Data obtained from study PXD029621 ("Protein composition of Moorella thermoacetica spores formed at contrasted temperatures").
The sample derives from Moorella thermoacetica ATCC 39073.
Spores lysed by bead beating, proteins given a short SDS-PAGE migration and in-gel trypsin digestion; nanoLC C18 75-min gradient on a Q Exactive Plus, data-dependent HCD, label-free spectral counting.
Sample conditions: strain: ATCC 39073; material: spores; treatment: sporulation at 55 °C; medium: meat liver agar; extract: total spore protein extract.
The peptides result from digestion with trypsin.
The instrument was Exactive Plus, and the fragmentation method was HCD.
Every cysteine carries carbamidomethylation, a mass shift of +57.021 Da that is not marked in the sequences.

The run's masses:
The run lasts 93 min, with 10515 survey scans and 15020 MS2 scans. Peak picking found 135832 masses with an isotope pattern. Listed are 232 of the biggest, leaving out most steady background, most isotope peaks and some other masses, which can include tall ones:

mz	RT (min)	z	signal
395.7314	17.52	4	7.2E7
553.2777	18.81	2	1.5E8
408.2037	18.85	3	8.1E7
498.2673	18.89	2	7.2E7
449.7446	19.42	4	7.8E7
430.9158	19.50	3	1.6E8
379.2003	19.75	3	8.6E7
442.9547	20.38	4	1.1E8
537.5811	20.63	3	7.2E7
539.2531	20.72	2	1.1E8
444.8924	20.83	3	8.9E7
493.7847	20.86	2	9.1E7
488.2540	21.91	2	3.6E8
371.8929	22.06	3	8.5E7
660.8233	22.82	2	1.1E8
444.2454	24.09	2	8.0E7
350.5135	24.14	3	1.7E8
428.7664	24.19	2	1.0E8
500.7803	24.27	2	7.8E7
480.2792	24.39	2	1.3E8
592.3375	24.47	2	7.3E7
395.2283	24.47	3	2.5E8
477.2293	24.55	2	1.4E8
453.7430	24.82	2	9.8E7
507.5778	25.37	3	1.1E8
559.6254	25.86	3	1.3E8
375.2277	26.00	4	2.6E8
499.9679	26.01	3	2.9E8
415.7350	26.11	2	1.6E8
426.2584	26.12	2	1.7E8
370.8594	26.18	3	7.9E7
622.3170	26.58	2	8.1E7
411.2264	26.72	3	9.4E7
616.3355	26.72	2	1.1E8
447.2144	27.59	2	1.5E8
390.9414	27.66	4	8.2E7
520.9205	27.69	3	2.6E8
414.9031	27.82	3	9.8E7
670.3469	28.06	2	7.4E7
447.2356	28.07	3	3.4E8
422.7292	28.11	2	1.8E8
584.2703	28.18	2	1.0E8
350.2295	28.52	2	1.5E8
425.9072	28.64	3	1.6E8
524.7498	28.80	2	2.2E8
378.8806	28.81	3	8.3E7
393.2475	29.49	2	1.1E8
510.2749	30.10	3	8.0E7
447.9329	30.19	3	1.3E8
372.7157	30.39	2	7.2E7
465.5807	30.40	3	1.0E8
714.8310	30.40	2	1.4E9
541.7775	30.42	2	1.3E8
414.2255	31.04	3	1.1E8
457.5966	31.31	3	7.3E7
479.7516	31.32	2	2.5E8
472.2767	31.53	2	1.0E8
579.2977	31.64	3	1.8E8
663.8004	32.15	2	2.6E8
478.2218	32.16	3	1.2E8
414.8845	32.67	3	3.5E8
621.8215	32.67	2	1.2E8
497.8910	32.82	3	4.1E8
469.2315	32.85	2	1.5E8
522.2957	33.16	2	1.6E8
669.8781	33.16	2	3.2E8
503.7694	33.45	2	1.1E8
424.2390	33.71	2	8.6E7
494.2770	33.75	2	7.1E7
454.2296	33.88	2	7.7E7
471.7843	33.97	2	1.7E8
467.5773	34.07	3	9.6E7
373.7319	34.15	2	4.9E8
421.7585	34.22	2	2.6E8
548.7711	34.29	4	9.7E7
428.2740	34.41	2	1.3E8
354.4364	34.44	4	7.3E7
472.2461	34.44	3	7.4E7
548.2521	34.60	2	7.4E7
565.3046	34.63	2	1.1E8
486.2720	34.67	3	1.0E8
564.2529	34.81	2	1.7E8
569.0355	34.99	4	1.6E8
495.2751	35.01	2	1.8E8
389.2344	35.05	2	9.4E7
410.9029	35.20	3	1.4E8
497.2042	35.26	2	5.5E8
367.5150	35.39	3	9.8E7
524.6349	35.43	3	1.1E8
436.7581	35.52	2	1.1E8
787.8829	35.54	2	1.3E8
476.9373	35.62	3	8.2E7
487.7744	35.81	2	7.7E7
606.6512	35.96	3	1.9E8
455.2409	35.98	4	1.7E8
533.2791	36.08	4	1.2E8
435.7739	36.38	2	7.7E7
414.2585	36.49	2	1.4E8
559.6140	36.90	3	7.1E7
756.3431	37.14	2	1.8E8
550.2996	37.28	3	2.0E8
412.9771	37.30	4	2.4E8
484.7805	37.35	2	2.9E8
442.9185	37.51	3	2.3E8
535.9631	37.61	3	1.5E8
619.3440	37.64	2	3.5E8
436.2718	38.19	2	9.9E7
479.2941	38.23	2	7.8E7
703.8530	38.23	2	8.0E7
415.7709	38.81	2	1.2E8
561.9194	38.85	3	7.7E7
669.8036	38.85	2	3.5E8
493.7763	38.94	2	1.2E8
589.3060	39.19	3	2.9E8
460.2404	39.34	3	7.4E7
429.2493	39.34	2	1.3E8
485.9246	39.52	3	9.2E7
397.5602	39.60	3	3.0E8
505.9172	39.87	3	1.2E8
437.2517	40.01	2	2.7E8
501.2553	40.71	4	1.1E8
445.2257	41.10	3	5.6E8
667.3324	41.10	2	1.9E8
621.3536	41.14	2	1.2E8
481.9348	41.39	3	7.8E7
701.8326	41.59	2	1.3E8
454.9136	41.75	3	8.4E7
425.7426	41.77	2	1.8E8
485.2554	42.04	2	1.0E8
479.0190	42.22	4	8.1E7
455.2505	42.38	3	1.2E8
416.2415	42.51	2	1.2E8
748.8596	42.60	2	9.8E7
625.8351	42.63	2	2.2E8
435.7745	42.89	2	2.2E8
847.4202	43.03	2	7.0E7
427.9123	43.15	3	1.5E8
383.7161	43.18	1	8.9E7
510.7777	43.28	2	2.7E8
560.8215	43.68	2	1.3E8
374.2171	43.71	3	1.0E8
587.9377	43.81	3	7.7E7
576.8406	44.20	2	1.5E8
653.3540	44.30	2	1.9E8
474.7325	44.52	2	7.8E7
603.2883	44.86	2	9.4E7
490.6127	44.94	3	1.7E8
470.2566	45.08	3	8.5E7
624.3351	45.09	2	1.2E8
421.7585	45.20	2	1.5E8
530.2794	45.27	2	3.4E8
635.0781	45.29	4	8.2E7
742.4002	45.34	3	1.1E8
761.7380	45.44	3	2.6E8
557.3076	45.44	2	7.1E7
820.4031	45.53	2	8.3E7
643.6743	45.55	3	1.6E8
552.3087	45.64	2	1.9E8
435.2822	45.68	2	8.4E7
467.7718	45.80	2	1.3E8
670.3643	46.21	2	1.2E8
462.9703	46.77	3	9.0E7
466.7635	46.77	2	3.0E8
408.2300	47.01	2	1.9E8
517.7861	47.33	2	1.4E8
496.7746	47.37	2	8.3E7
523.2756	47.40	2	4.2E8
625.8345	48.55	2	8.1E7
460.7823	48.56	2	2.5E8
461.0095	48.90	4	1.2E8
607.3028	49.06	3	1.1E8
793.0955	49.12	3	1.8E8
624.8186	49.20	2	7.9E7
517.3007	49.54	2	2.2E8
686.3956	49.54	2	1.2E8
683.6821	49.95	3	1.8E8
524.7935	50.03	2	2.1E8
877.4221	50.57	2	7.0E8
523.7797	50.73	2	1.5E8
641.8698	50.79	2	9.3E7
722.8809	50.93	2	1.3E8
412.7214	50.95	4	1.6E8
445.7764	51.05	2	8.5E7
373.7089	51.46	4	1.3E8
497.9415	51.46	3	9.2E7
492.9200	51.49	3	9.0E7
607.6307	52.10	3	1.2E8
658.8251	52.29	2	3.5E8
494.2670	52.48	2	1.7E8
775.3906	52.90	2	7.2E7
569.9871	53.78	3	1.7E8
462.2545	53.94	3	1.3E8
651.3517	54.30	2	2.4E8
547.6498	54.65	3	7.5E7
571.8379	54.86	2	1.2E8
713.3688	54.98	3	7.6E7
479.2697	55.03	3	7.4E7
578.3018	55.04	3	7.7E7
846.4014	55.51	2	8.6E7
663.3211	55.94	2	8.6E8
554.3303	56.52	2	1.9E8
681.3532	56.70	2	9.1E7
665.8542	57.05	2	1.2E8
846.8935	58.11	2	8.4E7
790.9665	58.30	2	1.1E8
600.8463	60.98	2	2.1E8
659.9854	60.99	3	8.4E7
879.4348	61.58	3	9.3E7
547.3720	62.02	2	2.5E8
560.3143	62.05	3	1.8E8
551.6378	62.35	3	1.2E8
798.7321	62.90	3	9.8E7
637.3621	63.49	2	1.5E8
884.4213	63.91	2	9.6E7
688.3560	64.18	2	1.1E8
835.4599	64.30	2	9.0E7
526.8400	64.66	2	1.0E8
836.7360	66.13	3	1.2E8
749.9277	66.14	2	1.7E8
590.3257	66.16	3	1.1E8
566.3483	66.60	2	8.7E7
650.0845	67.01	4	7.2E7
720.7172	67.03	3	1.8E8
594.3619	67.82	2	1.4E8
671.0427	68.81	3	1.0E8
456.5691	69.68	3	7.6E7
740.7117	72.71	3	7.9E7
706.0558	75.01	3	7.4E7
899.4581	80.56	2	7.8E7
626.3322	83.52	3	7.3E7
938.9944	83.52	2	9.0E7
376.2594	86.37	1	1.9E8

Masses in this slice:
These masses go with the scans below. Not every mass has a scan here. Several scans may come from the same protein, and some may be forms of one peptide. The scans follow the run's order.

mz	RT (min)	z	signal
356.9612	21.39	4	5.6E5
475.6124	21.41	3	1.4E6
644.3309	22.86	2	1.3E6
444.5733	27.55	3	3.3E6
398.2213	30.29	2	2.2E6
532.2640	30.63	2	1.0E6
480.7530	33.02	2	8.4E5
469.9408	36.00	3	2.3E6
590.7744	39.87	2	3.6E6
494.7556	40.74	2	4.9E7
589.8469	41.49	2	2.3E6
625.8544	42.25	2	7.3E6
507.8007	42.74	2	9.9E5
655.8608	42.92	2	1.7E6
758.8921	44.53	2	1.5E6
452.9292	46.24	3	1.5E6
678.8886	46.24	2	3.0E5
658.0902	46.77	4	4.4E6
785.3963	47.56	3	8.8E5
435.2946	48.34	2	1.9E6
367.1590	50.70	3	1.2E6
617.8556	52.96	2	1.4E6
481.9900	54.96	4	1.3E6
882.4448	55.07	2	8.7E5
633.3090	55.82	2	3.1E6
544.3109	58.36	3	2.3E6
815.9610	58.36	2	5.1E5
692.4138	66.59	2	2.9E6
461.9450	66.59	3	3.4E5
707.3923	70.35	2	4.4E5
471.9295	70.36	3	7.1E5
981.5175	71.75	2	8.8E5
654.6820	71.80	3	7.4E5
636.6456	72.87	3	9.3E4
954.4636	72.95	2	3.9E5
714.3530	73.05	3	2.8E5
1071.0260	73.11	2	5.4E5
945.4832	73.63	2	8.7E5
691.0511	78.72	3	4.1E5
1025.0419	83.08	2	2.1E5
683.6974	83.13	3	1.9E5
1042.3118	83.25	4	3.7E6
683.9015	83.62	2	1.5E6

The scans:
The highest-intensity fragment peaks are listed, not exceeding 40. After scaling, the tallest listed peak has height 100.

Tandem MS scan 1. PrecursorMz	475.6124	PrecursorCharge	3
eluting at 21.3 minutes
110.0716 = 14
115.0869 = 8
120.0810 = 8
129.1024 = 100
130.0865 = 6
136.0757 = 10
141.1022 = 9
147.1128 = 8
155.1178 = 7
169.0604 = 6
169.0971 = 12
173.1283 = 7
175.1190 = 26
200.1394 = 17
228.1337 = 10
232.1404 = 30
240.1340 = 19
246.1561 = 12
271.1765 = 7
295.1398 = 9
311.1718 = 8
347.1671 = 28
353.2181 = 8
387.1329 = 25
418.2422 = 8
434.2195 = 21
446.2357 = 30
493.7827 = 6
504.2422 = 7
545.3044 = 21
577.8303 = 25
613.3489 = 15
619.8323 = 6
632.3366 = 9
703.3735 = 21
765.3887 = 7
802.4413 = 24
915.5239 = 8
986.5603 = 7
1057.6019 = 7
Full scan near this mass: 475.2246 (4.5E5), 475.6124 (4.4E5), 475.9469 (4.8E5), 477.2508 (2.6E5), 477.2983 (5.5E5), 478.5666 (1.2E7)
Peak identities:
ion	m/z
y(1)+	175.12
y(2)+	246.16
y(4)+	504.24
y(5)+	632.34
y(6)+	703.37
y(7)+	802.44
y(8)+	915.52
y(9)+	986.56
y(9)++	493.78
y(10)+	1057.60
y(11)++	577.83
y(12)++	613.35
b(2)+	200.14
b(3)+	271.18
b(8)-NH3++	353.22
int APA	240.13
int APAA	311.17
Best match: AKAPAAIVAKEEAR
Estimated confidence: near certain, 99%
Other possibilities: none close
Protein: Valine--tRNA ligase (valS, Q2RL27)

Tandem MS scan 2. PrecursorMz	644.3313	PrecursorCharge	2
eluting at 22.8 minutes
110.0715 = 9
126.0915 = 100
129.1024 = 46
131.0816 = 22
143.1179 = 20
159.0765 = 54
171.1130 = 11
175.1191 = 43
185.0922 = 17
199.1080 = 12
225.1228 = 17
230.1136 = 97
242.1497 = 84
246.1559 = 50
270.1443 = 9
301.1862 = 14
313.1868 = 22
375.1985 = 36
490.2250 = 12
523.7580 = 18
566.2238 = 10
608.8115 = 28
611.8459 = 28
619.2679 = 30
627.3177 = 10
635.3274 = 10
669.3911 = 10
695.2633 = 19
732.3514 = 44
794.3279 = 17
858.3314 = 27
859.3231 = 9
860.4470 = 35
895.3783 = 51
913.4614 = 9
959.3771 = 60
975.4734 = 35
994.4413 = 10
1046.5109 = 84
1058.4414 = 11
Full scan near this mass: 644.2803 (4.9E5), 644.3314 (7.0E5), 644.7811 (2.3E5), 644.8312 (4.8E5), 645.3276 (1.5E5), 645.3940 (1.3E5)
Peak identities: no ion series assigned
Best match: not identified
Some peaks fit a peptide that may have been co-isolated: SAAVTYEDM[Oxidation]ER, charge 2, m/z 644.28; its peaks: b(2)+ 159.08, y(1)+ 175.12, b(3)+ 230.11, y(4)+ 566.22, y(5)+ 695.26, y(6)+ 858.33, y(7)+ 959.38, y(8)+ 1058.44

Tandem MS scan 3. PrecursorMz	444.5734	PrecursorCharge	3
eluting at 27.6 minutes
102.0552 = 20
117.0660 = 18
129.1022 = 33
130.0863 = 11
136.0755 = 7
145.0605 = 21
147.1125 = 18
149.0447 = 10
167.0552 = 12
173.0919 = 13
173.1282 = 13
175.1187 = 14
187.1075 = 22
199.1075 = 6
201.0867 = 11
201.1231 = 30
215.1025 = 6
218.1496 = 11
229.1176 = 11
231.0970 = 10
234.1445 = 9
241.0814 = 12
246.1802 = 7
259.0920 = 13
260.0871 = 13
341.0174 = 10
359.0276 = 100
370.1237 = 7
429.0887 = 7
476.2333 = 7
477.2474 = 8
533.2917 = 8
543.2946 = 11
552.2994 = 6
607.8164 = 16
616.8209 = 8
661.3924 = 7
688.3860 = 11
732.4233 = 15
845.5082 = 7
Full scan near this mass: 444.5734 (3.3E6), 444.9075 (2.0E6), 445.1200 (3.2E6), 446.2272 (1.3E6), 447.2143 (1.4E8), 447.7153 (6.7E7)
Peak identities:
ion	m/z
y(1)+	147.11
y(2)+	234.14
y(5)+	533.29
y(6)+	661.39
y(7)+	732.42
y(8)+	845.51
y(10)++	552.30
y(11)++	616.82
b(2)+	229.12
y(1)-H2O+	129.10
y(1)-NH3+	130.09
y(10)-H2O++	543.29
y(11)-H2O++	607.82
a(2)+	201.12
Imm-E	102.06
Best match: VEEELAKEGLSK
Estimated confidence: near certain, 99%
Other possibilities: none close
Protein: Valine--tRNA ligase (valS, Q2RL27)

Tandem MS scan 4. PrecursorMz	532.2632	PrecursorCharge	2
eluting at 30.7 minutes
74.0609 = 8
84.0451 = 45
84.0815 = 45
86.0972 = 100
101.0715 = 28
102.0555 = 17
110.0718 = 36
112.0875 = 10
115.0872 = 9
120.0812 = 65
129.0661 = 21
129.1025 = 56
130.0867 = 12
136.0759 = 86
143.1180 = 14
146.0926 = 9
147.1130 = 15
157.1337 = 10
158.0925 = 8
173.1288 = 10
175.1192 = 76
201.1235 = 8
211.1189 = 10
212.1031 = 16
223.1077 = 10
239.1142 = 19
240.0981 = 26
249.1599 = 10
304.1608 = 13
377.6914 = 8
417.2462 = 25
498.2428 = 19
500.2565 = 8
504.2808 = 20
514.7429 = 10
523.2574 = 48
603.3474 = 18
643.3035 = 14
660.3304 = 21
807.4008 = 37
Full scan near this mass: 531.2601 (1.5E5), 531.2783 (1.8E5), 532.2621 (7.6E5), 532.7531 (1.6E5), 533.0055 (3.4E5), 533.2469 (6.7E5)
Peak identities:
ion	m/z
y(1)+	175.12
y(2)+	304.16
y(3)+	417.25
y(5)+	660.33
y(6)+	807.40
y(1)-NH3+	158.09
y(5)-NH3+	643.30
b(2)-H2O+	239.11
b(2)-NH3+	240.10
a(1)+	101.07
precursor-H2O++	523.26
Imm-E-H2O	84.05
Imm-L/I	86.10
Imm-E	102.06
Imm-R-NH3	112.09
Imm-F	120.08
Best match: QQFQDLER
Estimated confidence: near certain, 99%
Other possibilities: none close
Protein: ATPase involved in DNA repair-like protein (Moth_1788, Q2RHK0)

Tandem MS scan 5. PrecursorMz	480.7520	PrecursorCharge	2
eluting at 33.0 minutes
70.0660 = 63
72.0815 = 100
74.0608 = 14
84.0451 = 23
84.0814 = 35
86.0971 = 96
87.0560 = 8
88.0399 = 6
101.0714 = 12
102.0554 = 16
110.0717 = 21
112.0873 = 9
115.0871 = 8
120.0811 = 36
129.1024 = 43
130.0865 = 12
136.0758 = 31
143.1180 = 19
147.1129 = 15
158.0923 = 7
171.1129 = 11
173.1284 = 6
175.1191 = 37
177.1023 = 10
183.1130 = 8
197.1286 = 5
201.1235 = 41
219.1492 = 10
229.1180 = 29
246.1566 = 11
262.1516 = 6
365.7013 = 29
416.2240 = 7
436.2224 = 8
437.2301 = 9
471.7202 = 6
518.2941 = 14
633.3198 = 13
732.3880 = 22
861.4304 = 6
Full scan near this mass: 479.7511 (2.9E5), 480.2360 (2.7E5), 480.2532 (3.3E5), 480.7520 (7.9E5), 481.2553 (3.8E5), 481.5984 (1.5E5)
Peak identities:
ion	m/z
y(1)+	175.12
y(4)+	518.29
y(5)+	633.32
y(6)+	732.39
y(7)+	861.43
b(2)+	229.12
y(1)-NH3+	158.09
a(2)+	201.12
Imm-V	72.08
Imm-T	74.06
Imm-E-H2O	84.05
Imm-L/I	86.10
Imm-D	88.04
Imm-E	102.06
Imm-R-NH3	112.09
Best match: VEVDLTER
Estimated confidence: near certain, 99%
Other possibilities: none close
Protein: Beta-barrel protein YwiB (Moth_2411, Q2RFU6)

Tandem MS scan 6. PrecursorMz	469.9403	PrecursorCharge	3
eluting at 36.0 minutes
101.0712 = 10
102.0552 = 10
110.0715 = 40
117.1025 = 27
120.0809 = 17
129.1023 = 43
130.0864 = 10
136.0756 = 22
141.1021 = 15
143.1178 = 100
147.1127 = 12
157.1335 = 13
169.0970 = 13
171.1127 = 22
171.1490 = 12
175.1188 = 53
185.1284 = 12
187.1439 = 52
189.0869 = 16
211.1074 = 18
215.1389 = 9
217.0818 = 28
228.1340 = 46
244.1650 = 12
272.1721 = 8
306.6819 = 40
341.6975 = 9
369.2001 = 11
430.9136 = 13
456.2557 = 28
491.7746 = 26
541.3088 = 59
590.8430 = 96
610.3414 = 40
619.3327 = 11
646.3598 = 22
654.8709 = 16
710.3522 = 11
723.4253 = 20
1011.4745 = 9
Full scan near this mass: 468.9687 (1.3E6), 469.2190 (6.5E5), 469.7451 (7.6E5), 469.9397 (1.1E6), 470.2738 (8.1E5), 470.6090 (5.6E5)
Peak identities:
ion	m/z
y(1)+	175.12
y(4)+	456.26
y(5)++	306.68
y(9)++	491.77
y(10)++	541.31
y(11)++	590.84
y(12)++	654.87
b(2)+	228.13
y(6)-NH3+	710.35
y(12)-NH3++	646.36
b(2)-NH3+	211.11
int VA-CO	143.12
int AL-CO	157.13
int VA	171.11
int AL	185.13
Imm-Q	101.07
Best match: VQVVAALDRPPSR
Estimated confidence: near certain, 99%
Other possibilities: none close
Protein: Valine--tRNA ligase (valS, Q2RL27)

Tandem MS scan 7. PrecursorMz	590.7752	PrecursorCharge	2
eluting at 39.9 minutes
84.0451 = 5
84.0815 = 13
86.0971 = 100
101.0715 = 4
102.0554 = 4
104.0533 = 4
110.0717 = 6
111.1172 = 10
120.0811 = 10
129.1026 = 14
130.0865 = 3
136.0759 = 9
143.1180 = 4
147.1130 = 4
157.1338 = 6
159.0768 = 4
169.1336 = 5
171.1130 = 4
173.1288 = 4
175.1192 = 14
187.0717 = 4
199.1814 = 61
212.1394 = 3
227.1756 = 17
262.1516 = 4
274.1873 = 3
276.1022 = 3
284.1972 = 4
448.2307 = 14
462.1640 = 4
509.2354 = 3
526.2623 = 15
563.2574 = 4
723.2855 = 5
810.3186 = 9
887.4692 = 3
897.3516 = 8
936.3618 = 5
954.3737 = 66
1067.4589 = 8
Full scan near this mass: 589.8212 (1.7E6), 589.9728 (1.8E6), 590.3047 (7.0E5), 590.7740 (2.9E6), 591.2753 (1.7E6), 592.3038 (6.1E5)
Peak identities:
ion	m/z
y(1)+	175.12
y(2)+	262.15
y(3)+	448.23
y(4)+	563.26
y(5)+	723.29
y(6)+	810.32
y(7)+	897.35
y(8)+	954.37
y(9)+	1067.46
b(2)+	227.18
b(3)+	284.20
y(8)-H2O+	936.36
a(2)+	199.18
int LG-CO	143.12
int LG	171.11
Imm-L/I	86.10
Best match: LLGSSCDWSR
Estimated confidence: near certain, 99%
Other possibilities: none close
Protein: Valine--tRNA ligase (valS, Q2RL27)

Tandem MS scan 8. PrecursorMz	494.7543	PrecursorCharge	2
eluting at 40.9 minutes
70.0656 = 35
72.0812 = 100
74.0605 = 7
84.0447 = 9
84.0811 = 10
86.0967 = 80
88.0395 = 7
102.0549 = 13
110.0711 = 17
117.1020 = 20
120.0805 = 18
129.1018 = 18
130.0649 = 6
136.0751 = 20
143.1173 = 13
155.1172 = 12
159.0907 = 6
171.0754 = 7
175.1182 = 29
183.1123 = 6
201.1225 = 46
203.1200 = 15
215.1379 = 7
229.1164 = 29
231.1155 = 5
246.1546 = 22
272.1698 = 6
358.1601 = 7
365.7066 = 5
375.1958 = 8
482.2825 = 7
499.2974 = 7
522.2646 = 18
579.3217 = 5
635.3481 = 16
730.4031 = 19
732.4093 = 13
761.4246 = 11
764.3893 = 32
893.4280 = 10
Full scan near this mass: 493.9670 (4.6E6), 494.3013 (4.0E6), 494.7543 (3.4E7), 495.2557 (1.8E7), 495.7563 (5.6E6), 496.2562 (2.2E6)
Peak identities: no ion series assigned
Best match: not identified

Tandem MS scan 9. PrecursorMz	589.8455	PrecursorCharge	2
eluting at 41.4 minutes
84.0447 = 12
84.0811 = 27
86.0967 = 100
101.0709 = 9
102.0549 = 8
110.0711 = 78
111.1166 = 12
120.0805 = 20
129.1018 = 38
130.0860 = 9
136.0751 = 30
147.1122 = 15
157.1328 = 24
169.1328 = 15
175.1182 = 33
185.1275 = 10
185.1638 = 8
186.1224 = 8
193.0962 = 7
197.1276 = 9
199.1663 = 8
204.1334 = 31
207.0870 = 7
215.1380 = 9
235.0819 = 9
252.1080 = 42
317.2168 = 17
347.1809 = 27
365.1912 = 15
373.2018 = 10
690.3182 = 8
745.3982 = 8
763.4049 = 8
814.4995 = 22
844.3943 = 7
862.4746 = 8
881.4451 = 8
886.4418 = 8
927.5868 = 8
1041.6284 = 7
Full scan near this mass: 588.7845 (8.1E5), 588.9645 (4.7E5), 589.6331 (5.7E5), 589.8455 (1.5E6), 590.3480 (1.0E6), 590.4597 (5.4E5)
Peak identities:
ion	m/z
y(1)+	147.11
y(2)+	204.13
y(3)+	317.22
y(8)+	814.50
y(9)+	927.59
y(10)+	1041.63
b(2)+	252.11
b(3)+	365.19
b(7)+	763.40
b(8)+	862.47
y(1)-H2O+	129.10
y(1)-NH3+	130.09
y(2)-H2O+	186.12
b(2)-NH3+	235.08
b(3)-H2O+	347.18
b(7)-H2O+	745.40
b(7)-H2O++	373.20
int IT-H2O	197.13
int IT	215.14
Imm-K-NH3	84.08
Imm-L/I	86.10
Imm-H	110.07
Best match: HNLPSITVIGK
Estimated confidence: near certain, 99%
Other possibilities: none close
Protein: Valine--tRNA ligase (valS, Q2RL27)

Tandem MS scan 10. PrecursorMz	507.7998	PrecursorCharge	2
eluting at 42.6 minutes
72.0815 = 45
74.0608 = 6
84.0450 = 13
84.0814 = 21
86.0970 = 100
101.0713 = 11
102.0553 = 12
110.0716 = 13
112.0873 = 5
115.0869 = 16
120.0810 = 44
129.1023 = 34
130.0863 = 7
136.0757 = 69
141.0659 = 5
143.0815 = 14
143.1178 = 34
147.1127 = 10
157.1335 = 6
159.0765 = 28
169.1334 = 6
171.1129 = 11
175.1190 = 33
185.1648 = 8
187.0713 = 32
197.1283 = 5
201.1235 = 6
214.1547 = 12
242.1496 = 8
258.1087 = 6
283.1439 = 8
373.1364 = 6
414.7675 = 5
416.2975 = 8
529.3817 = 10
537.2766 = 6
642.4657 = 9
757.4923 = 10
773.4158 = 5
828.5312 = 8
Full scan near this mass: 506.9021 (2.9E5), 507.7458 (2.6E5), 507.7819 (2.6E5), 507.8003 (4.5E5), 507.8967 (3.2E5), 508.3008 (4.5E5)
Peak identities:
ion	m/z
y(1)+	175.12
y(3)+	416.30
y(4)+	529.38
y(5)+	642.47
y(6)+	757.49
y(7)+	828.53
y(7)++	414.77
b(2)+	187.07
b(3)+	258.11
b(4)+	373.14
a(2)+	159.08
Imm-K-NH3	84.08
Imm-L/I	86.10
Imm-R-NH3	112.09
Best match: DAADLLLKR
Estimated confidence: near certain, 99%
Other possibilities: none close
Protein: Adenylosuccinate lyase (Moth_2052, Q2RGU1)

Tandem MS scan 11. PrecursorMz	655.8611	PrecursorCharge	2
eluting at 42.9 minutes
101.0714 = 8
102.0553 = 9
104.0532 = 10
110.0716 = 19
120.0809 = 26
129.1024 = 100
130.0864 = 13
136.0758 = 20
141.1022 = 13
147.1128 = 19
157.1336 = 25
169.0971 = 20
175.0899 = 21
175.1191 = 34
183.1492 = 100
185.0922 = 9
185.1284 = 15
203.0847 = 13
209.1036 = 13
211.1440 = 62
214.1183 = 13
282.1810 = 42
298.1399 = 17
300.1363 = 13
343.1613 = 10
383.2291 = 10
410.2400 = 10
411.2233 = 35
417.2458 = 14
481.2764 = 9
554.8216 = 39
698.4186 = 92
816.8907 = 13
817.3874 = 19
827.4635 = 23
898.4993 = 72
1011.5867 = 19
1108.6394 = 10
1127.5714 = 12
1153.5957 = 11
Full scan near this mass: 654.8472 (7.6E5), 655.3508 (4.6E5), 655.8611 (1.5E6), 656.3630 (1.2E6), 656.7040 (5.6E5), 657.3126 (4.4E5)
Peak identities:
ion	m/z
y(1)+	147.11
y(4)+	417.25
y(7)+	698.42
y(8)+	827.46
y(9)+	898.50
y(10)+	1011.59
y(11)+	1108.64
y(11)++	554.82
b(2)+	203.08
b(3)+	300.14
y(1)-H2O+	129.10
y(1)-NH3+	130.09
a(2)+	175.09
int APL	282.18
int AEP	298.14
int PAIQ	410.24
int PLAE	411.22
int PAIQA	481.28
Imm-Q	101.07
Imm-E	102.06
Imm-M	104.05
Best match: MAPLAEPAIQAAK
Estimated confidence: near certain, 99%
Other possibilities: none close
Protein: Valine--tRNA ligase (valS, Q2RL27)

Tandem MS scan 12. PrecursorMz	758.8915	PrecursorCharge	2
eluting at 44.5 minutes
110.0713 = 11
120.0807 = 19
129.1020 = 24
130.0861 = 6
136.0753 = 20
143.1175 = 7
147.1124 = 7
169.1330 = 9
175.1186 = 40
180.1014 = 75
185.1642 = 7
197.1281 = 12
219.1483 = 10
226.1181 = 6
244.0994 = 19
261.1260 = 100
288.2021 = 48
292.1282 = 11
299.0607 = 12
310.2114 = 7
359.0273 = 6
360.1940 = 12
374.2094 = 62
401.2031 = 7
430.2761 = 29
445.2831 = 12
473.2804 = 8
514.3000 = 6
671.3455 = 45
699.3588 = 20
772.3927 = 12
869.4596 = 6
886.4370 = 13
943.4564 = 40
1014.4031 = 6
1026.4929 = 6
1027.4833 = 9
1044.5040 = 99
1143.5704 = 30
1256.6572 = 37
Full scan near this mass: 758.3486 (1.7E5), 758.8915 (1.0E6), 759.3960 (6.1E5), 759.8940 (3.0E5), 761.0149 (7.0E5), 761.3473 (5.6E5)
Peak identities:
ion	m/z
y(1)+	175.12
y(2)+	288.20
y(6)+	671.35
y(7)+	772.39
y(8)+	886.44
y(9)+	943.46
y(10)+	1044.50
y(11)+	1143.57
y(12)+	1256.66
b(2)+	261.13
b(3)+	374.21
b(4)+	473.28
y(10)-H2O+	1026.49
y(10)-NH3+	1027.48
b(2)-CH4SO+	197.13
b(3)-CH4SO+	310.21
a(4)+	445.28
int M[Oxidation]LV	360.19
Best match: LM[Oxidation]LVTGNTPGNDLR
Estimated confidence: near certain, 99%
Other possibilities: none close
Protein: Valine--tRNA ligase (valS, Q2RL27)

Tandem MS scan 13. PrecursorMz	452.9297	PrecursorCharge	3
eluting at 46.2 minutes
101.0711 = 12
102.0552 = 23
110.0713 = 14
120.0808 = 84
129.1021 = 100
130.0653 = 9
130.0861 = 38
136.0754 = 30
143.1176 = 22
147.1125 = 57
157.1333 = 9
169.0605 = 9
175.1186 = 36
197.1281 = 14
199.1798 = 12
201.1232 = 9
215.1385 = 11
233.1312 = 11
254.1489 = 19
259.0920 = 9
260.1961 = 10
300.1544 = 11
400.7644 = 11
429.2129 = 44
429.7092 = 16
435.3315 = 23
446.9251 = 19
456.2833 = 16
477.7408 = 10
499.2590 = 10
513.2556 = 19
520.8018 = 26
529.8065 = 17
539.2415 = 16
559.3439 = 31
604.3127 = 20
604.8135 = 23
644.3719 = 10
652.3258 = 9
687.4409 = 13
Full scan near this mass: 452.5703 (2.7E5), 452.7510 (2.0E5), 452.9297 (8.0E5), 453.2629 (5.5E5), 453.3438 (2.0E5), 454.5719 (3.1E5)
Peak identities:
ion	m/z
y(1)+	147.11
y(2)+	260.20
y(5)+	559.34
y(6)+	687.44
y(7)++	400.76
y(9)++	529.81
y(1)-H2O+	129.10
y(1)-NH3+	130.09
y(8)-H2O++	456.28
y(9)-H2O++	520.80
b(2)-NH3+	169.06
b(5)-H2O+	539.24
b(6)-H2O+	652.33
a(1)+	101.07
precursor-H2O+++	446.93
int GIE	300.15
Imm-E	102.06
Best match: QGIEELKGELIK
Estimated confidence: near certain, 99%
Other possibilities: none close
Protein: Iron-only hydrogenase maturation protein HydF (Moth_1277, Q2RIZ8)

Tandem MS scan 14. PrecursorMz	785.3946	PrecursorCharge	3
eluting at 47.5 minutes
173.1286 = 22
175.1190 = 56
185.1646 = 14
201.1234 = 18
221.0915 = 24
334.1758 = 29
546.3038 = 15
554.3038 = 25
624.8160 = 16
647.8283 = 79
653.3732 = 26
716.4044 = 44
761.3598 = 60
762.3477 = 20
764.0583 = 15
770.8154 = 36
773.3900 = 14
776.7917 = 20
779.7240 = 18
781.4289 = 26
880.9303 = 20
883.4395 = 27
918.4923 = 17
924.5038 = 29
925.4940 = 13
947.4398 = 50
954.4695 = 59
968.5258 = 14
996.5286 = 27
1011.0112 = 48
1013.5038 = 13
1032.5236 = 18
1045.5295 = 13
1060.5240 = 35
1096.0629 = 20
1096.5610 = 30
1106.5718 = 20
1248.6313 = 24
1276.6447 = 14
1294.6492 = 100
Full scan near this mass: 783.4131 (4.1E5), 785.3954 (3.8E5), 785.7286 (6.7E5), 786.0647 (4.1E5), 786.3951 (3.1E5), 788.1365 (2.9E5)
Peak identities:
ion	m/z
y(1)+	175.12
y(5)+	546.30
y(7)+	716.40
y(9)+	924.50
y(13)+	1294.65
y(13)++	647.83
b(7)+	761.36
b(8)+	947.44
b(9)+	1060.52
y(13)-H2O+	1276.64
b(8)-CH4SO+	883.44
b(9)-CH4SO+	996.53
a(9)+	1032.52
precursor-CH4SO+++	764.06
precursor-NH3+++	779.72
Best match: M[Oxidation]RGDATLWIPGTDHAGIATQAR
Estimated confidence: very likely, 90%
Other possibilities: none close
Protein: Valine--tRNA ligase (valS, Q2RL27)

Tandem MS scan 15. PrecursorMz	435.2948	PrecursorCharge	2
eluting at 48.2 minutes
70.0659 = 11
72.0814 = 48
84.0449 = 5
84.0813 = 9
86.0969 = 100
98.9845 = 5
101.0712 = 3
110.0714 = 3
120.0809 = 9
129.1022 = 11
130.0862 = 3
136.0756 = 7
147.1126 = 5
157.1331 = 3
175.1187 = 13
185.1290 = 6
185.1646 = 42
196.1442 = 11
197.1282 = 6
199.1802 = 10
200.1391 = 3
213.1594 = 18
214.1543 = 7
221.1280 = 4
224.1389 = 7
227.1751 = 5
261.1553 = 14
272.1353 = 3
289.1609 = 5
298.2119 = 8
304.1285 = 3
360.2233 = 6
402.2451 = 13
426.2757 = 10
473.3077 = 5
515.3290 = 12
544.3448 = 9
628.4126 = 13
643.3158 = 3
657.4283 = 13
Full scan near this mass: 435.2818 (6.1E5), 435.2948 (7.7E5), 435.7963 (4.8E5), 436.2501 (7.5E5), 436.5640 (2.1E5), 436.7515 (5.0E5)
Peak identities:
ion	m/z
y(1)+	147.11
y(2)+	261.16
y(3)+	360.22
y(4)+	473.31
y(5)+	544.34
y(6)+	657.43
b(2)+	213.16
y(1)-H2O+	129.10
y(1)-NH3+	130.09
a(2)+	185.16
int LA-CO	157.13
int LA	185.13
int LL-CO	199.18
int LL	227.18
int LLA	298.21
Imm-V	72.08
Imm-K-NH3	84.08
Imm-L/I	86.10
Best match: VLLALVNK
Estimated confidence: near certain, 99%
Other possibilities: none close
Protein: Adenylosuccinate lyase (Moth_2052, Q2RGU1)

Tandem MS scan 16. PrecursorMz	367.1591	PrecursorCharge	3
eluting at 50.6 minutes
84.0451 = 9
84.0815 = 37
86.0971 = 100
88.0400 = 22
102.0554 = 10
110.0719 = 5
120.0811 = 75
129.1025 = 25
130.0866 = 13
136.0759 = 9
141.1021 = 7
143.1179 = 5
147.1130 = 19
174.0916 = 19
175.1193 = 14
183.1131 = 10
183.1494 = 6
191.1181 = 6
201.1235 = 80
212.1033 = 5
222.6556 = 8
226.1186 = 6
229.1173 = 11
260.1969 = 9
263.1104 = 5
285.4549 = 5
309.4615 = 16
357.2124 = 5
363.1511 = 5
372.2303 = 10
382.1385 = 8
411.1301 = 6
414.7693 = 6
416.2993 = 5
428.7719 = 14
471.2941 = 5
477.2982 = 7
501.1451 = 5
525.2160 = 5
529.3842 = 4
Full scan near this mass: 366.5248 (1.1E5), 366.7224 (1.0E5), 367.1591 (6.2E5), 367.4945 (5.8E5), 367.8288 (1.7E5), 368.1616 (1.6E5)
Peak identities: no ion series assigned
Best match: unidentified

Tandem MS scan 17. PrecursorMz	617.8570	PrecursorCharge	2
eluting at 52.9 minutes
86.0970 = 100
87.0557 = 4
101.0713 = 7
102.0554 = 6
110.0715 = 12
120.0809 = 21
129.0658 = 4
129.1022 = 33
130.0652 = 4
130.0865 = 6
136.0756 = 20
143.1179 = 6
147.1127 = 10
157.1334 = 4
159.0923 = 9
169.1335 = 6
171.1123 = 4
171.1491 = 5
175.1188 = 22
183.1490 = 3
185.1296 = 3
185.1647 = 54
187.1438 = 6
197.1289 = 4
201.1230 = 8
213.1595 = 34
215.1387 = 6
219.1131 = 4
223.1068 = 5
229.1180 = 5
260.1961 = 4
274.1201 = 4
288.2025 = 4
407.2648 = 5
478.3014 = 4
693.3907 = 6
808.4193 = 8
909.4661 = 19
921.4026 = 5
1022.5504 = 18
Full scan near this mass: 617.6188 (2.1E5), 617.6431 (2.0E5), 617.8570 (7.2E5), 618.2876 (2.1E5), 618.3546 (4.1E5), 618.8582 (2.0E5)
Peak identities:
ion	m/z
y(1)+	147.11
y(2)+	260.20
y(3)+	407.26
y(4)+	478.30
y(6)+	693.39
y(7)+	808.42
y(8)+	909.47
y(9)+	1022.55
b(2)+	213.16
y(1)-H2O+	129.10
y(1)-NH3+	130.09
a(2)+	185.16
int IT-CO	187.14
int IT-H2O	197.13
int IT	215.14
int AF	219.11
Imm-L/I	86.10
Imm-Q	101.07
Imm-F	120.08
Best match: IVITDSQAFLK
Estimated confidence: near certain, 99%
Other possibilities: none close
Protein: Iron-only hydrogenase maturation protein HydF (Moth_1277, Q2RIZ8)

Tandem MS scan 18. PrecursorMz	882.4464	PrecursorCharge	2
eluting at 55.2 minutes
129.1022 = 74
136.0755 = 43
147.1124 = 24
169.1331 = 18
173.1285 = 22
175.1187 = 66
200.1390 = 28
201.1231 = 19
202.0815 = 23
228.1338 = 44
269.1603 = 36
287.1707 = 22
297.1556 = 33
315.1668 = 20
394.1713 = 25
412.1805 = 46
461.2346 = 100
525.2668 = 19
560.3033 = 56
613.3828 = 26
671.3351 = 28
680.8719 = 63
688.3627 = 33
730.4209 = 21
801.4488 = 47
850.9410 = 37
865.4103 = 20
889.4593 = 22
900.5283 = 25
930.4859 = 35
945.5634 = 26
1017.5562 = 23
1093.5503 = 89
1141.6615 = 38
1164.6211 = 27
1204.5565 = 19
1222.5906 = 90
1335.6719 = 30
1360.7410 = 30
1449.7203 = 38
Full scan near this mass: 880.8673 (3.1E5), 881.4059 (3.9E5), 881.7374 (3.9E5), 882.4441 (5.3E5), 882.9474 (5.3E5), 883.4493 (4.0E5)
Peak identities:
ion	m/z
y(1)+	147.11
y(4)+	461.23
y(5)+	560.30
y(6)+	688.36
y(7)+	801.45
y(8)+	930.49
y(9)+	1093.55
y(10)+	1222.59
y(11)+	1335.67
y(12)+	1449.72
b(3)+	202.08
b(4)+	315.17
b(7)+	671.34
y(1)-H2O+	129.10
b(4)-H2O+	297.16
b(5)-NH3+	412.18
b(6)-NH3+	525.27
a(4)+	287.17
int SI-CO	173.13
int IN-CO	200.14
int SI	201.12
int IN	228.13
Imm-Y	136.08
Best match: GGSINLEYELQVGQEK
Estimated confidence: near certain, 99%
Other possibilities: none close
Protein: Beta-barrel protein YwiB (Moth_2411, Q2RFU6)

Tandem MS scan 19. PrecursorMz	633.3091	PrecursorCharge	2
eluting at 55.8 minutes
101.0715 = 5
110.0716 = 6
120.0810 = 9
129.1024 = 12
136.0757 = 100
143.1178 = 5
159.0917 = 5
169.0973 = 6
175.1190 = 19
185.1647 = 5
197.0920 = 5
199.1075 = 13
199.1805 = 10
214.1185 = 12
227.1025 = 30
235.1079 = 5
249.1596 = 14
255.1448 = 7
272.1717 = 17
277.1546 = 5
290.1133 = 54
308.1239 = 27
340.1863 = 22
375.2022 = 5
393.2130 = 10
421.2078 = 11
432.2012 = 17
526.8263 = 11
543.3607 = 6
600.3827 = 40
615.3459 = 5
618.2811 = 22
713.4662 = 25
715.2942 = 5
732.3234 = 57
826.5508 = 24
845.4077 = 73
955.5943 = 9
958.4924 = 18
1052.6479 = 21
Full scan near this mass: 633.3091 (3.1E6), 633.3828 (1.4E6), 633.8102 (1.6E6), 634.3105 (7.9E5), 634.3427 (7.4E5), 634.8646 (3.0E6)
Peak identities:
ion	m/z
y(1)+	175.12
y(2)+	272.17
y(3)+	432.20
y(4)+	618.28
y(5)+	732.32
y(6)+	845.41
y(7)+	958.49
b(3)+	308.12
b(4)+	421.21
y(2)-NH3+	255.14
y(5)-NH3+	715.29
b(3)-H2O+	290.11
a(4)+	393.21
int YI-CO	249.16
int YI	277.15
Imm-Y	136.08
Imm-W	159.09
Best match: GSYIINWCPR
Estimated confidence: near certain, 99%
Other possibilities: none close
Protein: Valine--tRNA ligase (valS, Q2RL27)
Likely interfering peptide: VNPELIGGVVIR, charge 2, m/z 633.38; its peaks: b(2)+ 214.12, y(5)+ 543.36, y(6)+ 600.38, y(7)+ 713.47, y(8)+ 826.55, y(9)+ 955.59, y(10)+ 1052.65

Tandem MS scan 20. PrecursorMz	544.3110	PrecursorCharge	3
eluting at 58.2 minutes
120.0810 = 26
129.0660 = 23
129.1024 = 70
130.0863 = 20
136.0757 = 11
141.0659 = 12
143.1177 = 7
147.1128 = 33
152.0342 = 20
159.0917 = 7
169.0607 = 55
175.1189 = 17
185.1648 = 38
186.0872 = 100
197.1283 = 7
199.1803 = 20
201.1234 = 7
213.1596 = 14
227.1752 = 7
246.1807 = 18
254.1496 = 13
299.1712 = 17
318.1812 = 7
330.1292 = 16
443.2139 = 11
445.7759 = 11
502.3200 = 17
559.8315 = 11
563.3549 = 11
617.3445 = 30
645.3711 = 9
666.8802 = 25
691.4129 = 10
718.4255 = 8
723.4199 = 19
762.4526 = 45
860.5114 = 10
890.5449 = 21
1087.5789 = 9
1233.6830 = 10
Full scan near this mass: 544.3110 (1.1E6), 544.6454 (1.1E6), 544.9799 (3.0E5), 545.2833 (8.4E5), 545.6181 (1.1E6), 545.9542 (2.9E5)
Peak identities:
ion	m/z
y(1)+	147.11
y(2)+	246.18
y(5)+	563.35
y(6)+	691.41
y(7)+	762.45
y(8)+	890.54
y(8)++	445.78
y(9)++	502.32
y(10)++	559.83
y(11)+	1233.68
y(11)++	617.34
y(12)++	666.88
y(13)++	723.42
b(2)+	186.09
b(3)+	299.17
y(1)-H2O+	129.10
y(1)-NH3+	130.09
b(2)-NH3+	169.06
int LV-CO	185.16
int LV	213.16
int GFL	318.18
int VDD	330.13
int LVDD	443.21
Imm-F	120.08
Best match: GQLVDDLKAQGFLVK
Estimated confidence: near certain, 99%
Other possibilities: none close
Protein: Valine--tRNA ligase (valS, Q2RL27)

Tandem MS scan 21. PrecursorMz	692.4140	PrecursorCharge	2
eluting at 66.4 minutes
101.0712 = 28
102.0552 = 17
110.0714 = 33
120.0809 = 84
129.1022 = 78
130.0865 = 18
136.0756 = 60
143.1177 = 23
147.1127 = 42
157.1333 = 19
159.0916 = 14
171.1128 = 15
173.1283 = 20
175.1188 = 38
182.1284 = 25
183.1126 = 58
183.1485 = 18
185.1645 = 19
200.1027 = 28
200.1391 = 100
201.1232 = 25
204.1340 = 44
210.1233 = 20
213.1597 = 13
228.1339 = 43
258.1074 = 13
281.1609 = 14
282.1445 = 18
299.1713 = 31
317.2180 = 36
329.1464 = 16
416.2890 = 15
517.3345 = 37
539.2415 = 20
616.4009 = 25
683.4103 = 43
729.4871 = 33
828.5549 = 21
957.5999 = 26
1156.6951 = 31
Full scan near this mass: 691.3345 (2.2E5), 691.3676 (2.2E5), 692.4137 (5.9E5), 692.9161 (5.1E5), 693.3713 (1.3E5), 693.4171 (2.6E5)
Peak identities:
ion	m/z
y(1)+	147.11
y(2)+	204.13
y(3)+	317.22
y(4)+	416.29
y(5)+	517.33
y(6)+	616.40
y(7)+	729.49
y(8)+	828.55
y(9)+	957.60
y(11)+	1156.70
b(2)+	228.13
b(3)+	299.17
y(1)-H2O+	129.10
y(1)-NH3+	130.09
b(2)-H2O+	210.12
b(3)-H2O+	281.16
b(3)-NH3+	282.14
b(5)-NH3+	539.24
a(1)+	101.07
a(2)+	200.14
precursor-H2O++	683.41
int VA-CO	143.12
int VA	171.11
int VT-CO	173.13
int VT-H2O	183.11
int VL-CO	185.16
int AQ	200.10
int VT	201.12
int VL	213.16
int QE	258.11
int AQE	329.15
Imm-E	102.06
Best match: QVAQEVLVTVLGK
Estimated confidence: near certain, 99%
Other possibilities: none close
Protein: Valine--tRNA ligase (valS, Q2RL27)

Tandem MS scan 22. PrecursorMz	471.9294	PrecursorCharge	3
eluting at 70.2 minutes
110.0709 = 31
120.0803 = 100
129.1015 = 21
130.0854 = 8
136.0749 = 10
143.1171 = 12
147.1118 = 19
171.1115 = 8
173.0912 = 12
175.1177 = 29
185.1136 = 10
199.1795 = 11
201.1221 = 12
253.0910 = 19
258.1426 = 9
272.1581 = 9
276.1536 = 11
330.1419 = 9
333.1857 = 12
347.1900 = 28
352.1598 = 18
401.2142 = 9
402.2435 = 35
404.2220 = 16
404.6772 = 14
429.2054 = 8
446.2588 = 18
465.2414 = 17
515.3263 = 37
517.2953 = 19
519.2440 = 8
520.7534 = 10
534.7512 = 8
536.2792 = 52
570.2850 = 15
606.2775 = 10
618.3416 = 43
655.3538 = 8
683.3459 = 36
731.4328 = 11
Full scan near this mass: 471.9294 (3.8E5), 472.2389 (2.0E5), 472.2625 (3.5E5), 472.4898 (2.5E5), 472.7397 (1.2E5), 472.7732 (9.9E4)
Peak identities:
ion	m/z
y(1)+	147.11
y(2)+	276.15
y(3)+	347.19
y(4)+	446.26
y(5)+	517.30
y(6)+	618.34
b(2)+	253.09
b(3)+	352.16
b(4)+	465.24
b(5)+	536.28
b(6)+	683.35
y(1)-H2O+	129.10
y(1)-NH3+	130.09
y(2)-H2O+	258.14
a(6)+	655.35
int AV-CO	143.12
int AV	171.11
int TA	173.09
int TAV	272.16
Imm-H	110.07
Imm-F	120.08
Best match: HDVLAFLTAVAEK
Estimated confidence: near certain, 99%
Other possibilities: none close
Protein: Adenylosuccinate lyase (Moth_2052, Q2RGU1)

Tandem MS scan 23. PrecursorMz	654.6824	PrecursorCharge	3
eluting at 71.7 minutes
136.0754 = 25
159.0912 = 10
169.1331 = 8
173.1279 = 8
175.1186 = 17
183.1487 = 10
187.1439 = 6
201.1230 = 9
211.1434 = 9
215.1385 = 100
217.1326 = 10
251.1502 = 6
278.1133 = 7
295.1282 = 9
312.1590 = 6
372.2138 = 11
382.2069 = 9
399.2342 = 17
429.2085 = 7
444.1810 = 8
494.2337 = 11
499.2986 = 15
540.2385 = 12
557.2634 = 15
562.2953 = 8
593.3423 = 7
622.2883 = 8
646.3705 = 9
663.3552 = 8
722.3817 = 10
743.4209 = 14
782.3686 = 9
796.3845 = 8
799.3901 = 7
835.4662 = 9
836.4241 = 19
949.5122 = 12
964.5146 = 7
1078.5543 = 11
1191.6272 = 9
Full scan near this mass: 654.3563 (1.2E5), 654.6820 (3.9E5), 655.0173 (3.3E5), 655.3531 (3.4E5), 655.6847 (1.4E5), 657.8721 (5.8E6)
Peak identities:
ion	m/z
y(2)+	215.14
y(7)+	836.42
y(8)+	949.51
b(2)+	201.12
b(4)+	429.21
b(5)+	557.26
b(7)+	799.39
b(5)-NH3+	540.24
b(7)-NH3+	782.37
a(2)+	173.13
int HL	251.15
int SNNQ	444.18
int HLEN	494.23
Best match: ISNNQLEITIQHLENPV
Estimated confidence: very likely, 90%
Other possibilities: none close
Protein: Beta-barrel protein YwiB (Moth_2411, Q2RFU6)

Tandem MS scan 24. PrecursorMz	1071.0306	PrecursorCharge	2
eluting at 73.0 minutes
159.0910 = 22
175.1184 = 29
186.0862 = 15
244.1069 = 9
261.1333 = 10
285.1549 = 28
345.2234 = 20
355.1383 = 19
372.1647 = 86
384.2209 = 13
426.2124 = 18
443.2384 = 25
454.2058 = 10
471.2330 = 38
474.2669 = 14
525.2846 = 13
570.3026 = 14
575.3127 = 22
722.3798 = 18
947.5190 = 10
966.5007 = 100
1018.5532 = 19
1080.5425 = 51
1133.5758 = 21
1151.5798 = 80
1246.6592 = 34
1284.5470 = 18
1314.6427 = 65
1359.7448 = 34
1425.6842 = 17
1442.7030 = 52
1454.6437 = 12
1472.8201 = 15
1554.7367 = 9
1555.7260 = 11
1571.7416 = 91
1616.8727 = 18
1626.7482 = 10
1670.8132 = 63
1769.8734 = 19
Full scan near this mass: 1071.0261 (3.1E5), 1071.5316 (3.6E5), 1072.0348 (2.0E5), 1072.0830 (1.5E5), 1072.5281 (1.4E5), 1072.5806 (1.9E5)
Peak identities:
ion	m/z
y(1)+	175.12
y(3)+	345.22
y(4)+	474.27
y(5)+	575.31
y(6)+	722.38
y(8)+	966.50
y(9)+	1080.54
y(10)+	1151.58
y(11)+	1314.64
y(12)+	1442.70
y(13)+	1571.74
y(14)+	1670.81
y(15)+	1769.87
b(2)+	244.11
b(3)+	372.16
b(4)+	471.23
b(5)+	570.30
y(10)-H2O+	1133.58
y(12)-NH3+	1425.68
b(3)-NH3+	355.14
b(4)-NH3+	454.21
a(4)+	443.24
int GQ	186.09
int GQV	285.15
int GQVV	384.22
Imm-W	159.09
Best match: WGQVVEQYANPFFTEAVR
Estimated confidence: near certain, 99%
Other possibilities: none close
Protein: Uncharacterized protein (Moth_2060, Q2RGT3)

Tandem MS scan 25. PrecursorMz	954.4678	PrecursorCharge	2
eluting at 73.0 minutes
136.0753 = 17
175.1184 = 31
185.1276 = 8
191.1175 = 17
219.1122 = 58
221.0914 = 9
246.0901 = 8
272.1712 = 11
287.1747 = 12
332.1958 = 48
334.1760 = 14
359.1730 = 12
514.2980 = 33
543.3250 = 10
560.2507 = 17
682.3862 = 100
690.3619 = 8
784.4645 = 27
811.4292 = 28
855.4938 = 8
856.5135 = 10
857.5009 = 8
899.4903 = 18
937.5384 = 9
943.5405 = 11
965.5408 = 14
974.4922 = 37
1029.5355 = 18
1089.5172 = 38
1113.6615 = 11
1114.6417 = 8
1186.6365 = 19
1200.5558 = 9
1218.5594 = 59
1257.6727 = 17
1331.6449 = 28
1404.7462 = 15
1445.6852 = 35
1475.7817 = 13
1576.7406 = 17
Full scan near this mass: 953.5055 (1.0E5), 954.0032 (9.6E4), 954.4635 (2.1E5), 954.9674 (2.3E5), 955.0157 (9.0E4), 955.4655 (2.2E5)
Peak identities:
ion	m/z
y(1)+	175.12
y(4)+	514.30
y(6)+	682.39
y(7)+	811.43
y(8)+	974.49
y(9)+	1089.52
y(10)+	1218.56
y(11)+	1331.64
y(12)+	1445.69
b(2)+	219.11
b(3)+	332.20
b(6)+	690.36
y(10)-H2O+	1200.56
b(5)-NH3+	560.25
a(2)+	191.12
int AL	185.13
int MN	246.09
int LMN	359.17
Imm-Y	136.08
Best match: FALMNLEDYEPAPLER
Estimated confidence: near certain, 99%
Other possibilities: none close
Protein: Valine--tRNA ligase (valS, Q2RL27)

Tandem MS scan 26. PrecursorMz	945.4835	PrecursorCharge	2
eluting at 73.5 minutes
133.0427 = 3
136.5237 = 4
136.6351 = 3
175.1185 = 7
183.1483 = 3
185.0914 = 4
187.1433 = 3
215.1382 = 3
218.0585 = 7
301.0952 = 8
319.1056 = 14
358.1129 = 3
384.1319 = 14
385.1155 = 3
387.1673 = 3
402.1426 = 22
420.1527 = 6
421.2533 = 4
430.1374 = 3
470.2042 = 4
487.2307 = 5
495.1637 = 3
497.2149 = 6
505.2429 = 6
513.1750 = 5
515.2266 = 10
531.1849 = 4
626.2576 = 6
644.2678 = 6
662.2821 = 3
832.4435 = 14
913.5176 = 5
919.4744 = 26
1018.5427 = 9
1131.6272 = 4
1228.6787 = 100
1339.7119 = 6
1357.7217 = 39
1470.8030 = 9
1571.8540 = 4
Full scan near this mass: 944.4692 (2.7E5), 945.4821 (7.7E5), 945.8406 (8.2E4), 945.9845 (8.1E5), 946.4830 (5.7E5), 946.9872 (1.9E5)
Peak identities:
ion	m/z
y(1)+	175.12
y(3)+	421.25
y(6)+	832.44
y(7)+	919.47
y(8)+	1018.54
y(9)+	1131.63
y(10)+	1228.68
y(11)+	1357.72
y(12)+	1470.80
y(13)+	1571.85
b(2)+	218.06
b(3)+	319.11
b(4)+	420.15
b(6)+	662.28
y(11)-H2O+	1339.71
b(3)-H2O+	301.10
b(4)-H2O+	402.14
b(5)-H2O+	515.23
b(6)-H2O+	644.27
a(1)+	133.04
int SP	185.09
int TI-CO	187.14
int TI	215.14
Best match: CGTTIEPLVSPQWFVR
Estimated confidence: near certain, 99%
Other possibilities: none close
Protein: Valine--tRNA ligase (valS, Q2RL27)

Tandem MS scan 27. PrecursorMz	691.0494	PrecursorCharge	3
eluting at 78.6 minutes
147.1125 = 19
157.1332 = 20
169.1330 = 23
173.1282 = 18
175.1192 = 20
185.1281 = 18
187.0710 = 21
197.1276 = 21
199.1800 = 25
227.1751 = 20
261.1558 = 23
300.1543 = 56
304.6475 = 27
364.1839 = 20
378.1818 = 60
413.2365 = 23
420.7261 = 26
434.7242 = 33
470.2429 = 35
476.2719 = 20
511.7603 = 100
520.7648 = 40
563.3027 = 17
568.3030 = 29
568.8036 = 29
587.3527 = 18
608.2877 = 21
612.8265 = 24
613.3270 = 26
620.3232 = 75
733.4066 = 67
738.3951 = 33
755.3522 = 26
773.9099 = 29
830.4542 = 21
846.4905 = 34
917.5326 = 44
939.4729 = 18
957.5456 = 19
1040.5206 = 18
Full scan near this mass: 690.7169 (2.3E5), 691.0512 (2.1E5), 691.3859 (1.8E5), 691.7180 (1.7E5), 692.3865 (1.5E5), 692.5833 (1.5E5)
Peak identities:
ion	m/z
y(1)+	147.11
y(4)+	476.27
y(5)+	563.30
y(6)+	620.32
y(7)+	733.41
y(8)+	846.49
y(9)+	917.53
b(5)+	608.29
b(5)++	304.65
b(6)+	755.35
b(6)++	378.18
b(7)++	434.72
b(8)+	939.47
b(8)++	470.24
b(9)+	1040.52
b(9)++	520.76
b(11)++	612.83
b(9)-H2O++	511.76
b(10)-H2O++	568.30
int LA-CO	157.13
int LA	185.13
int II-CO	199.18
int II	227.18
b(10)-H2O++ isotope	568.80
b(11)++ isotope	613.33
Best match: DRHAQFLATLAIIGSSLEK as its M+1 isotope
Estimated confidence: near certain, 99%
Other possibilities: none close
Protein: Adenylosuccinate lyase (Moth_2052, Q2RGU1)

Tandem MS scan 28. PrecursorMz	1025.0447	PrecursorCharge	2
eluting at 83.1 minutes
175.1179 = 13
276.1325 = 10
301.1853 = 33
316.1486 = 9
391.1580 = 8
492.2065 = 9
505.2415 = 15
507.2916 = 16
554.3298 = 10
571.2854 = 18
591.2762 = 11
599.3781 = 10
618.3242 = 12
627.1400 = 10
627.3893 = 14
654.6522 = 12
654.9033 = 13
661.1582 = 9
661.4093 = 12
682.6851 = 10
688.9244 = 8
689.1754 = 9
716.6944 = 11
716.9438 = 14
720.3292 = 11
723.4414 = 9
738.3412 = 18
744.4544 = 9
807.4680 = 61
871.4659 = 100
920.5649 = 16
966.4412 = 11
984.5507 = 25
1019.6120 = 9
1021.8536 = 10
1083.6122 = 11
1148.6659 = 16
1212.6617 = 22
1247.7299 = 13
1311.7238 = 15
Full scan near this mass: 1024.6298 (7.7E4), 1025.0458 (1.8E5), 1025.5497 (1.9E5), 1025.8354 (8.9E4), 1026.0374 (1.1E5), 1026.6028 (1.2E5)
Peak identities:
ion	m/z
y(3)+	301.19
y(5)+	505.24
y(6)+	618.32
y(9)+	871.47
y(10)+	984.55
y(11)+	1083.61
y(12)+	1212.66
y(13)+	1311.72
b(3)+	316.15
b(6)+	591.28
b(7)+	738.34
y(6)-CH4SO+	554.33
y(9)-CH4SO+	807.47
y(11)-CH4SO+	1019.61
y(12)-CH4SO+	1148.67
y(13)-CH4SO+	1247.73
b(7)-H2O+	720.33
int FGA	276.13
int DFGA	391.16
int PGVLGM[Oxidation]	571.29
Best match: VTDFGAFVEVIPGVLGM[Oxidation]PGK
Estimated confidence: near certain, 99%
Other possibilities: none close
Protein: Polyribonucleotide nucleotidyltransferase (pnp, A0A1J5JJ47, Neomoorella thermoacetica)

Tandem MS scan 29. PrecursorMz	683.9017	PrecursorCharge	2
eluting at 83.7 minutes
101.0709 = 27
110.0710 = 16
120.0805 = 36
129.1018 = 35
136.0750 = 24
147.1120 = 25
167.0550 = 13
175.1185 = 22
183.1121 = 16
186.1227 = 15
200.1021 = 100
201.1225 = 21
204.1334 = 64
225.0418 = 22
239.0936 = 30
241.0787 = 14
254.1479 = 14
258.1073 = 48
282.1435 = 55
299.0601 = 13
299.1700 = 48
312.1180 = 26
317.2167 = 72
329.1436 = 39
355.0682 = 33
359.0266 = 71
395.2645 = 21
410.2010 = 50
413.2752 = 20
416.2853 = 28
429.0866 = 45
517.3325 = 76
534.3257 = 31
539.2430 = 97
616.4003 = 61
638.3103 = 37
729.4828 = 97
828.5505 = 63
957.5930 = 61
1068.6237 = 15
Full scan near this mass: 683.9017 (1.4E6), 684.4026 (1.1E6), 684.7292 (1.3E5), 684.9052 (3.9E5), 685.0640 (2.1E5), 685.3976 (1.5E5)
Compared with scan 21, the neutral mass is about 17.02 Da lighter. Shared peaks include that scan's y(2)+, y(3)+, y(4)+, y(5)+, y(6)+, y(7)+, y(8)+ and y(9)+. Shifted by that mass: that scan's b(3)+ to 282.14.
Peak identities:
ion	m/z
y(1)+	147.11
y(2)+	204.13
y(3)+	317.22
y(4)+	416.29
y(5)+	517.33
y(6)+	616.40
y(7)+	729.48
y(8)+	828.55
y(9)+	957.59
b(3)+	282.14
b(4)+	410.20
b(5)+	539.24
b(6)+	638.31
y(1)-H2O+	129.10
y(2)-H2O+	186.12
y(10)-NH3+	1068.62
y(10)-H2O++	534.33
a(2)+	183.11
a(3)+	254.15
int AQ	200.10
int VT	201.12
int QE	258.11
int VAQ	299.17
int AQE	329.14
int VLVT	413.28
Imm-Q	101.07
Best match: [Gln->pyro-Glu]-QVAQEVLVTVLGK
Estimated confidence: near certain, 99%
Other possibilities: none close
Protein: Valine--tRNA ligase (valS, Q2RL27)

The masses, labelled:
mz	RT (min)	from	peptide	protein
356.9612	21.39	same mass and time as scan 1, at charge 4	AKAPAAIVAKEEAR	valS
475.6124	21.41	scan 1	AKAPAAIVAKEEAR	valS
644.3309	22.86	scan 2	unknown	-
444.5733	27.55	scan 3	VEEELAKEGLSK	valS
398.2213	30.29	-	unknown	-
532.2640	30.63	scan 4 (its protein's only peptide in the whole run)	QQFQDLER	ATPase involved in DNA repair-like protein (Q2RHK0) (rests on one peptide)
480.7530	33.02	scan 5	VEVDLTER	Beta-barrel protein YwiB (Q2RFU6)
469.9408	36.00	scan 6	VQVVAALDRPPSR	valS
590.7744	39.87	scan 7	LLGSSCDWSR	valS
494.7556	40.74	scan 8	unknown	-
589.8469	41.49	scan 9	HNLPSITVIGK	valS
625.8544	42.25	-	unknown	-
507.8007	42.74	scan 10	DAADLLLKR	Adenylosuccinate lyase (Q2RGU1)
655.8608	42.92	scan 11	MAPLAEPAIQAAK	valS
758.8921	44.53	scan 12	LM[Oxidation]LVTGNTPGNDLR	valS
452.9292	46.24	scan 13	QGIEELKGELIK	Iron-only hydrogenase maturation protein HydF (Q2RIZ8)
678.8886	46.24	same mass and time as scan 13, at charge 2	QGIEELKGELIK	Iron-only hydrogenase maturation protein HydF (Q2RIZ8)
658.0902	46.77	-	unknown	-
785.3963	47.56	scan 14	M[Oxidation]RGDATLWIPGTDHAGIATQAR	valS
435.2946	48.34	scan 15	VLLALVNK	Adenylosuccinate lyase (Q2RGU1)
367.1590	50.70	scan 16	unknown	-
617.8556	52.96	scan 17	IVITDSQAFLK	Iron-only hydrogenase maturation protein HydF (Q2RIZ8)
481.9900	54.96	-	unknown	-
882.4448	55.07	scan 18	GGSINLEYELQVGQEK	Beta-barrel protein YwiB (Q2RFU6)
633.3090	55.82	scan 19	GSYIINWCPR	valS
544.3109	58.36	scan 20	GQLVDDLKAQGFLVK	valS
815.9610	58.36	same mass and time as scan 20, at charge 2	GQLVDDLKAQGFLVK	valS
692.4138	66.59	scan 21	QVAQEVLVTVLGK	valS
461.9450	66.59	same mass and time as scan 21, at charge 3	QVAQEVLVTVLGK	valS
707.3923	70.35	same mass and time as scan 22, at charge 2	HDVLAFLTAVAEK	Adenylosuccinate lyase (Q2RGU1)
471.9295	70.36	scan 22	HDVLAFLTAVAEK	Adenylosuccinate lyase (Q2RGU1)
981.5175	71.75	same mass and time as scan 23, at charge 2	ISNNQLEITIQHLENPV	Beta-barrel protein YwiB (Q2RFU6)
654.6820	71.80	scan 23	ISNNQLEITIQHLENPV	Beta-barrel protein YwiB (Q2RFU6)
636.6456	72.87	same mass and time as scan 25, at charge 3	FALMNLEDYEPAPLER	valS
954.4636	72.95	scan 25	FALMNLEDYEPAPLER	valS
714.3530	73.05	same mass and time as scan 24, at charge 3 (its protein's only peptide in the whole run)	WGQVVEQYANPFFTEAVR	Uncharacterized protein (Q2RGT3) (rests on one peptide)
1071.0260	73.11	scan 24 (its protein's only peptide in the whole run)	WGQVVEQYANPFFTEAVR	Uncharacterized protein (Q2RGT3) (rests on one peptide)
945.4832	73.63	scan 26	CGTTIEPLVSPQWFVR	valS
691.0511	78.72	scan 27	DRHAQFLATLAIIGSSLEK as its M+1 isotope	Adenylosuccinate lyase (Q2RGU1)
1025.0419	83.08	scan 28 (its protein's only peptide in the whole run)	VTDFGAFVEVIPGVLGM[Oxidation]PGK	pnp (rests on one peptide)
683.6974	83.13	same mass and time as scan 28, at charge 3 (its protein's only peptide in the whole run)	VTDFGAFVEVIPGVLGM[Oxidation]PGK	pnp (rests on one peptide)
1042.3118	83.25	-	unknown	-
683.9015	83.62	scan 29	[Gln->pyro-Glu]-QVAQEVLVTVLGK	valS

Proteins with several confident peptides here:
- Scans 1, 3, 6, 7, 9, 11, 12, 14, 19, 20, 21, 25, 26 and 29: 13 peptides of Valine--tRNA ligase (valS, Q2RL27). These scans cover residues 72-105, 134-143, 172-181, 290-300, 321-335, 349-377, 550-563, 585-600, 666-678, 782-794 and 847-860 of its 880 residues.
- Scans 5, 18 and 23: 3 peptides of Beta-barrel protein YwiB (Moth_2411, Q2RFU6). These scans cover residues 104-144 of its 144 residues.
- Scans 10, 15, 22 and 27: 4 peptides of Adenylosuccinate lyase (Moth_2052, Q2RGU1). These scans cover residues 68-80, 108-116, 217-235 and 357-364 of its 431 residues.
- Scans 13 and 17: 2 peptides of Iron-only hydrogenase maturation protein HydF (Moth_1277, Q2RIZ8). These scans cover residues 155-166 and 241-251 of its 405 residues.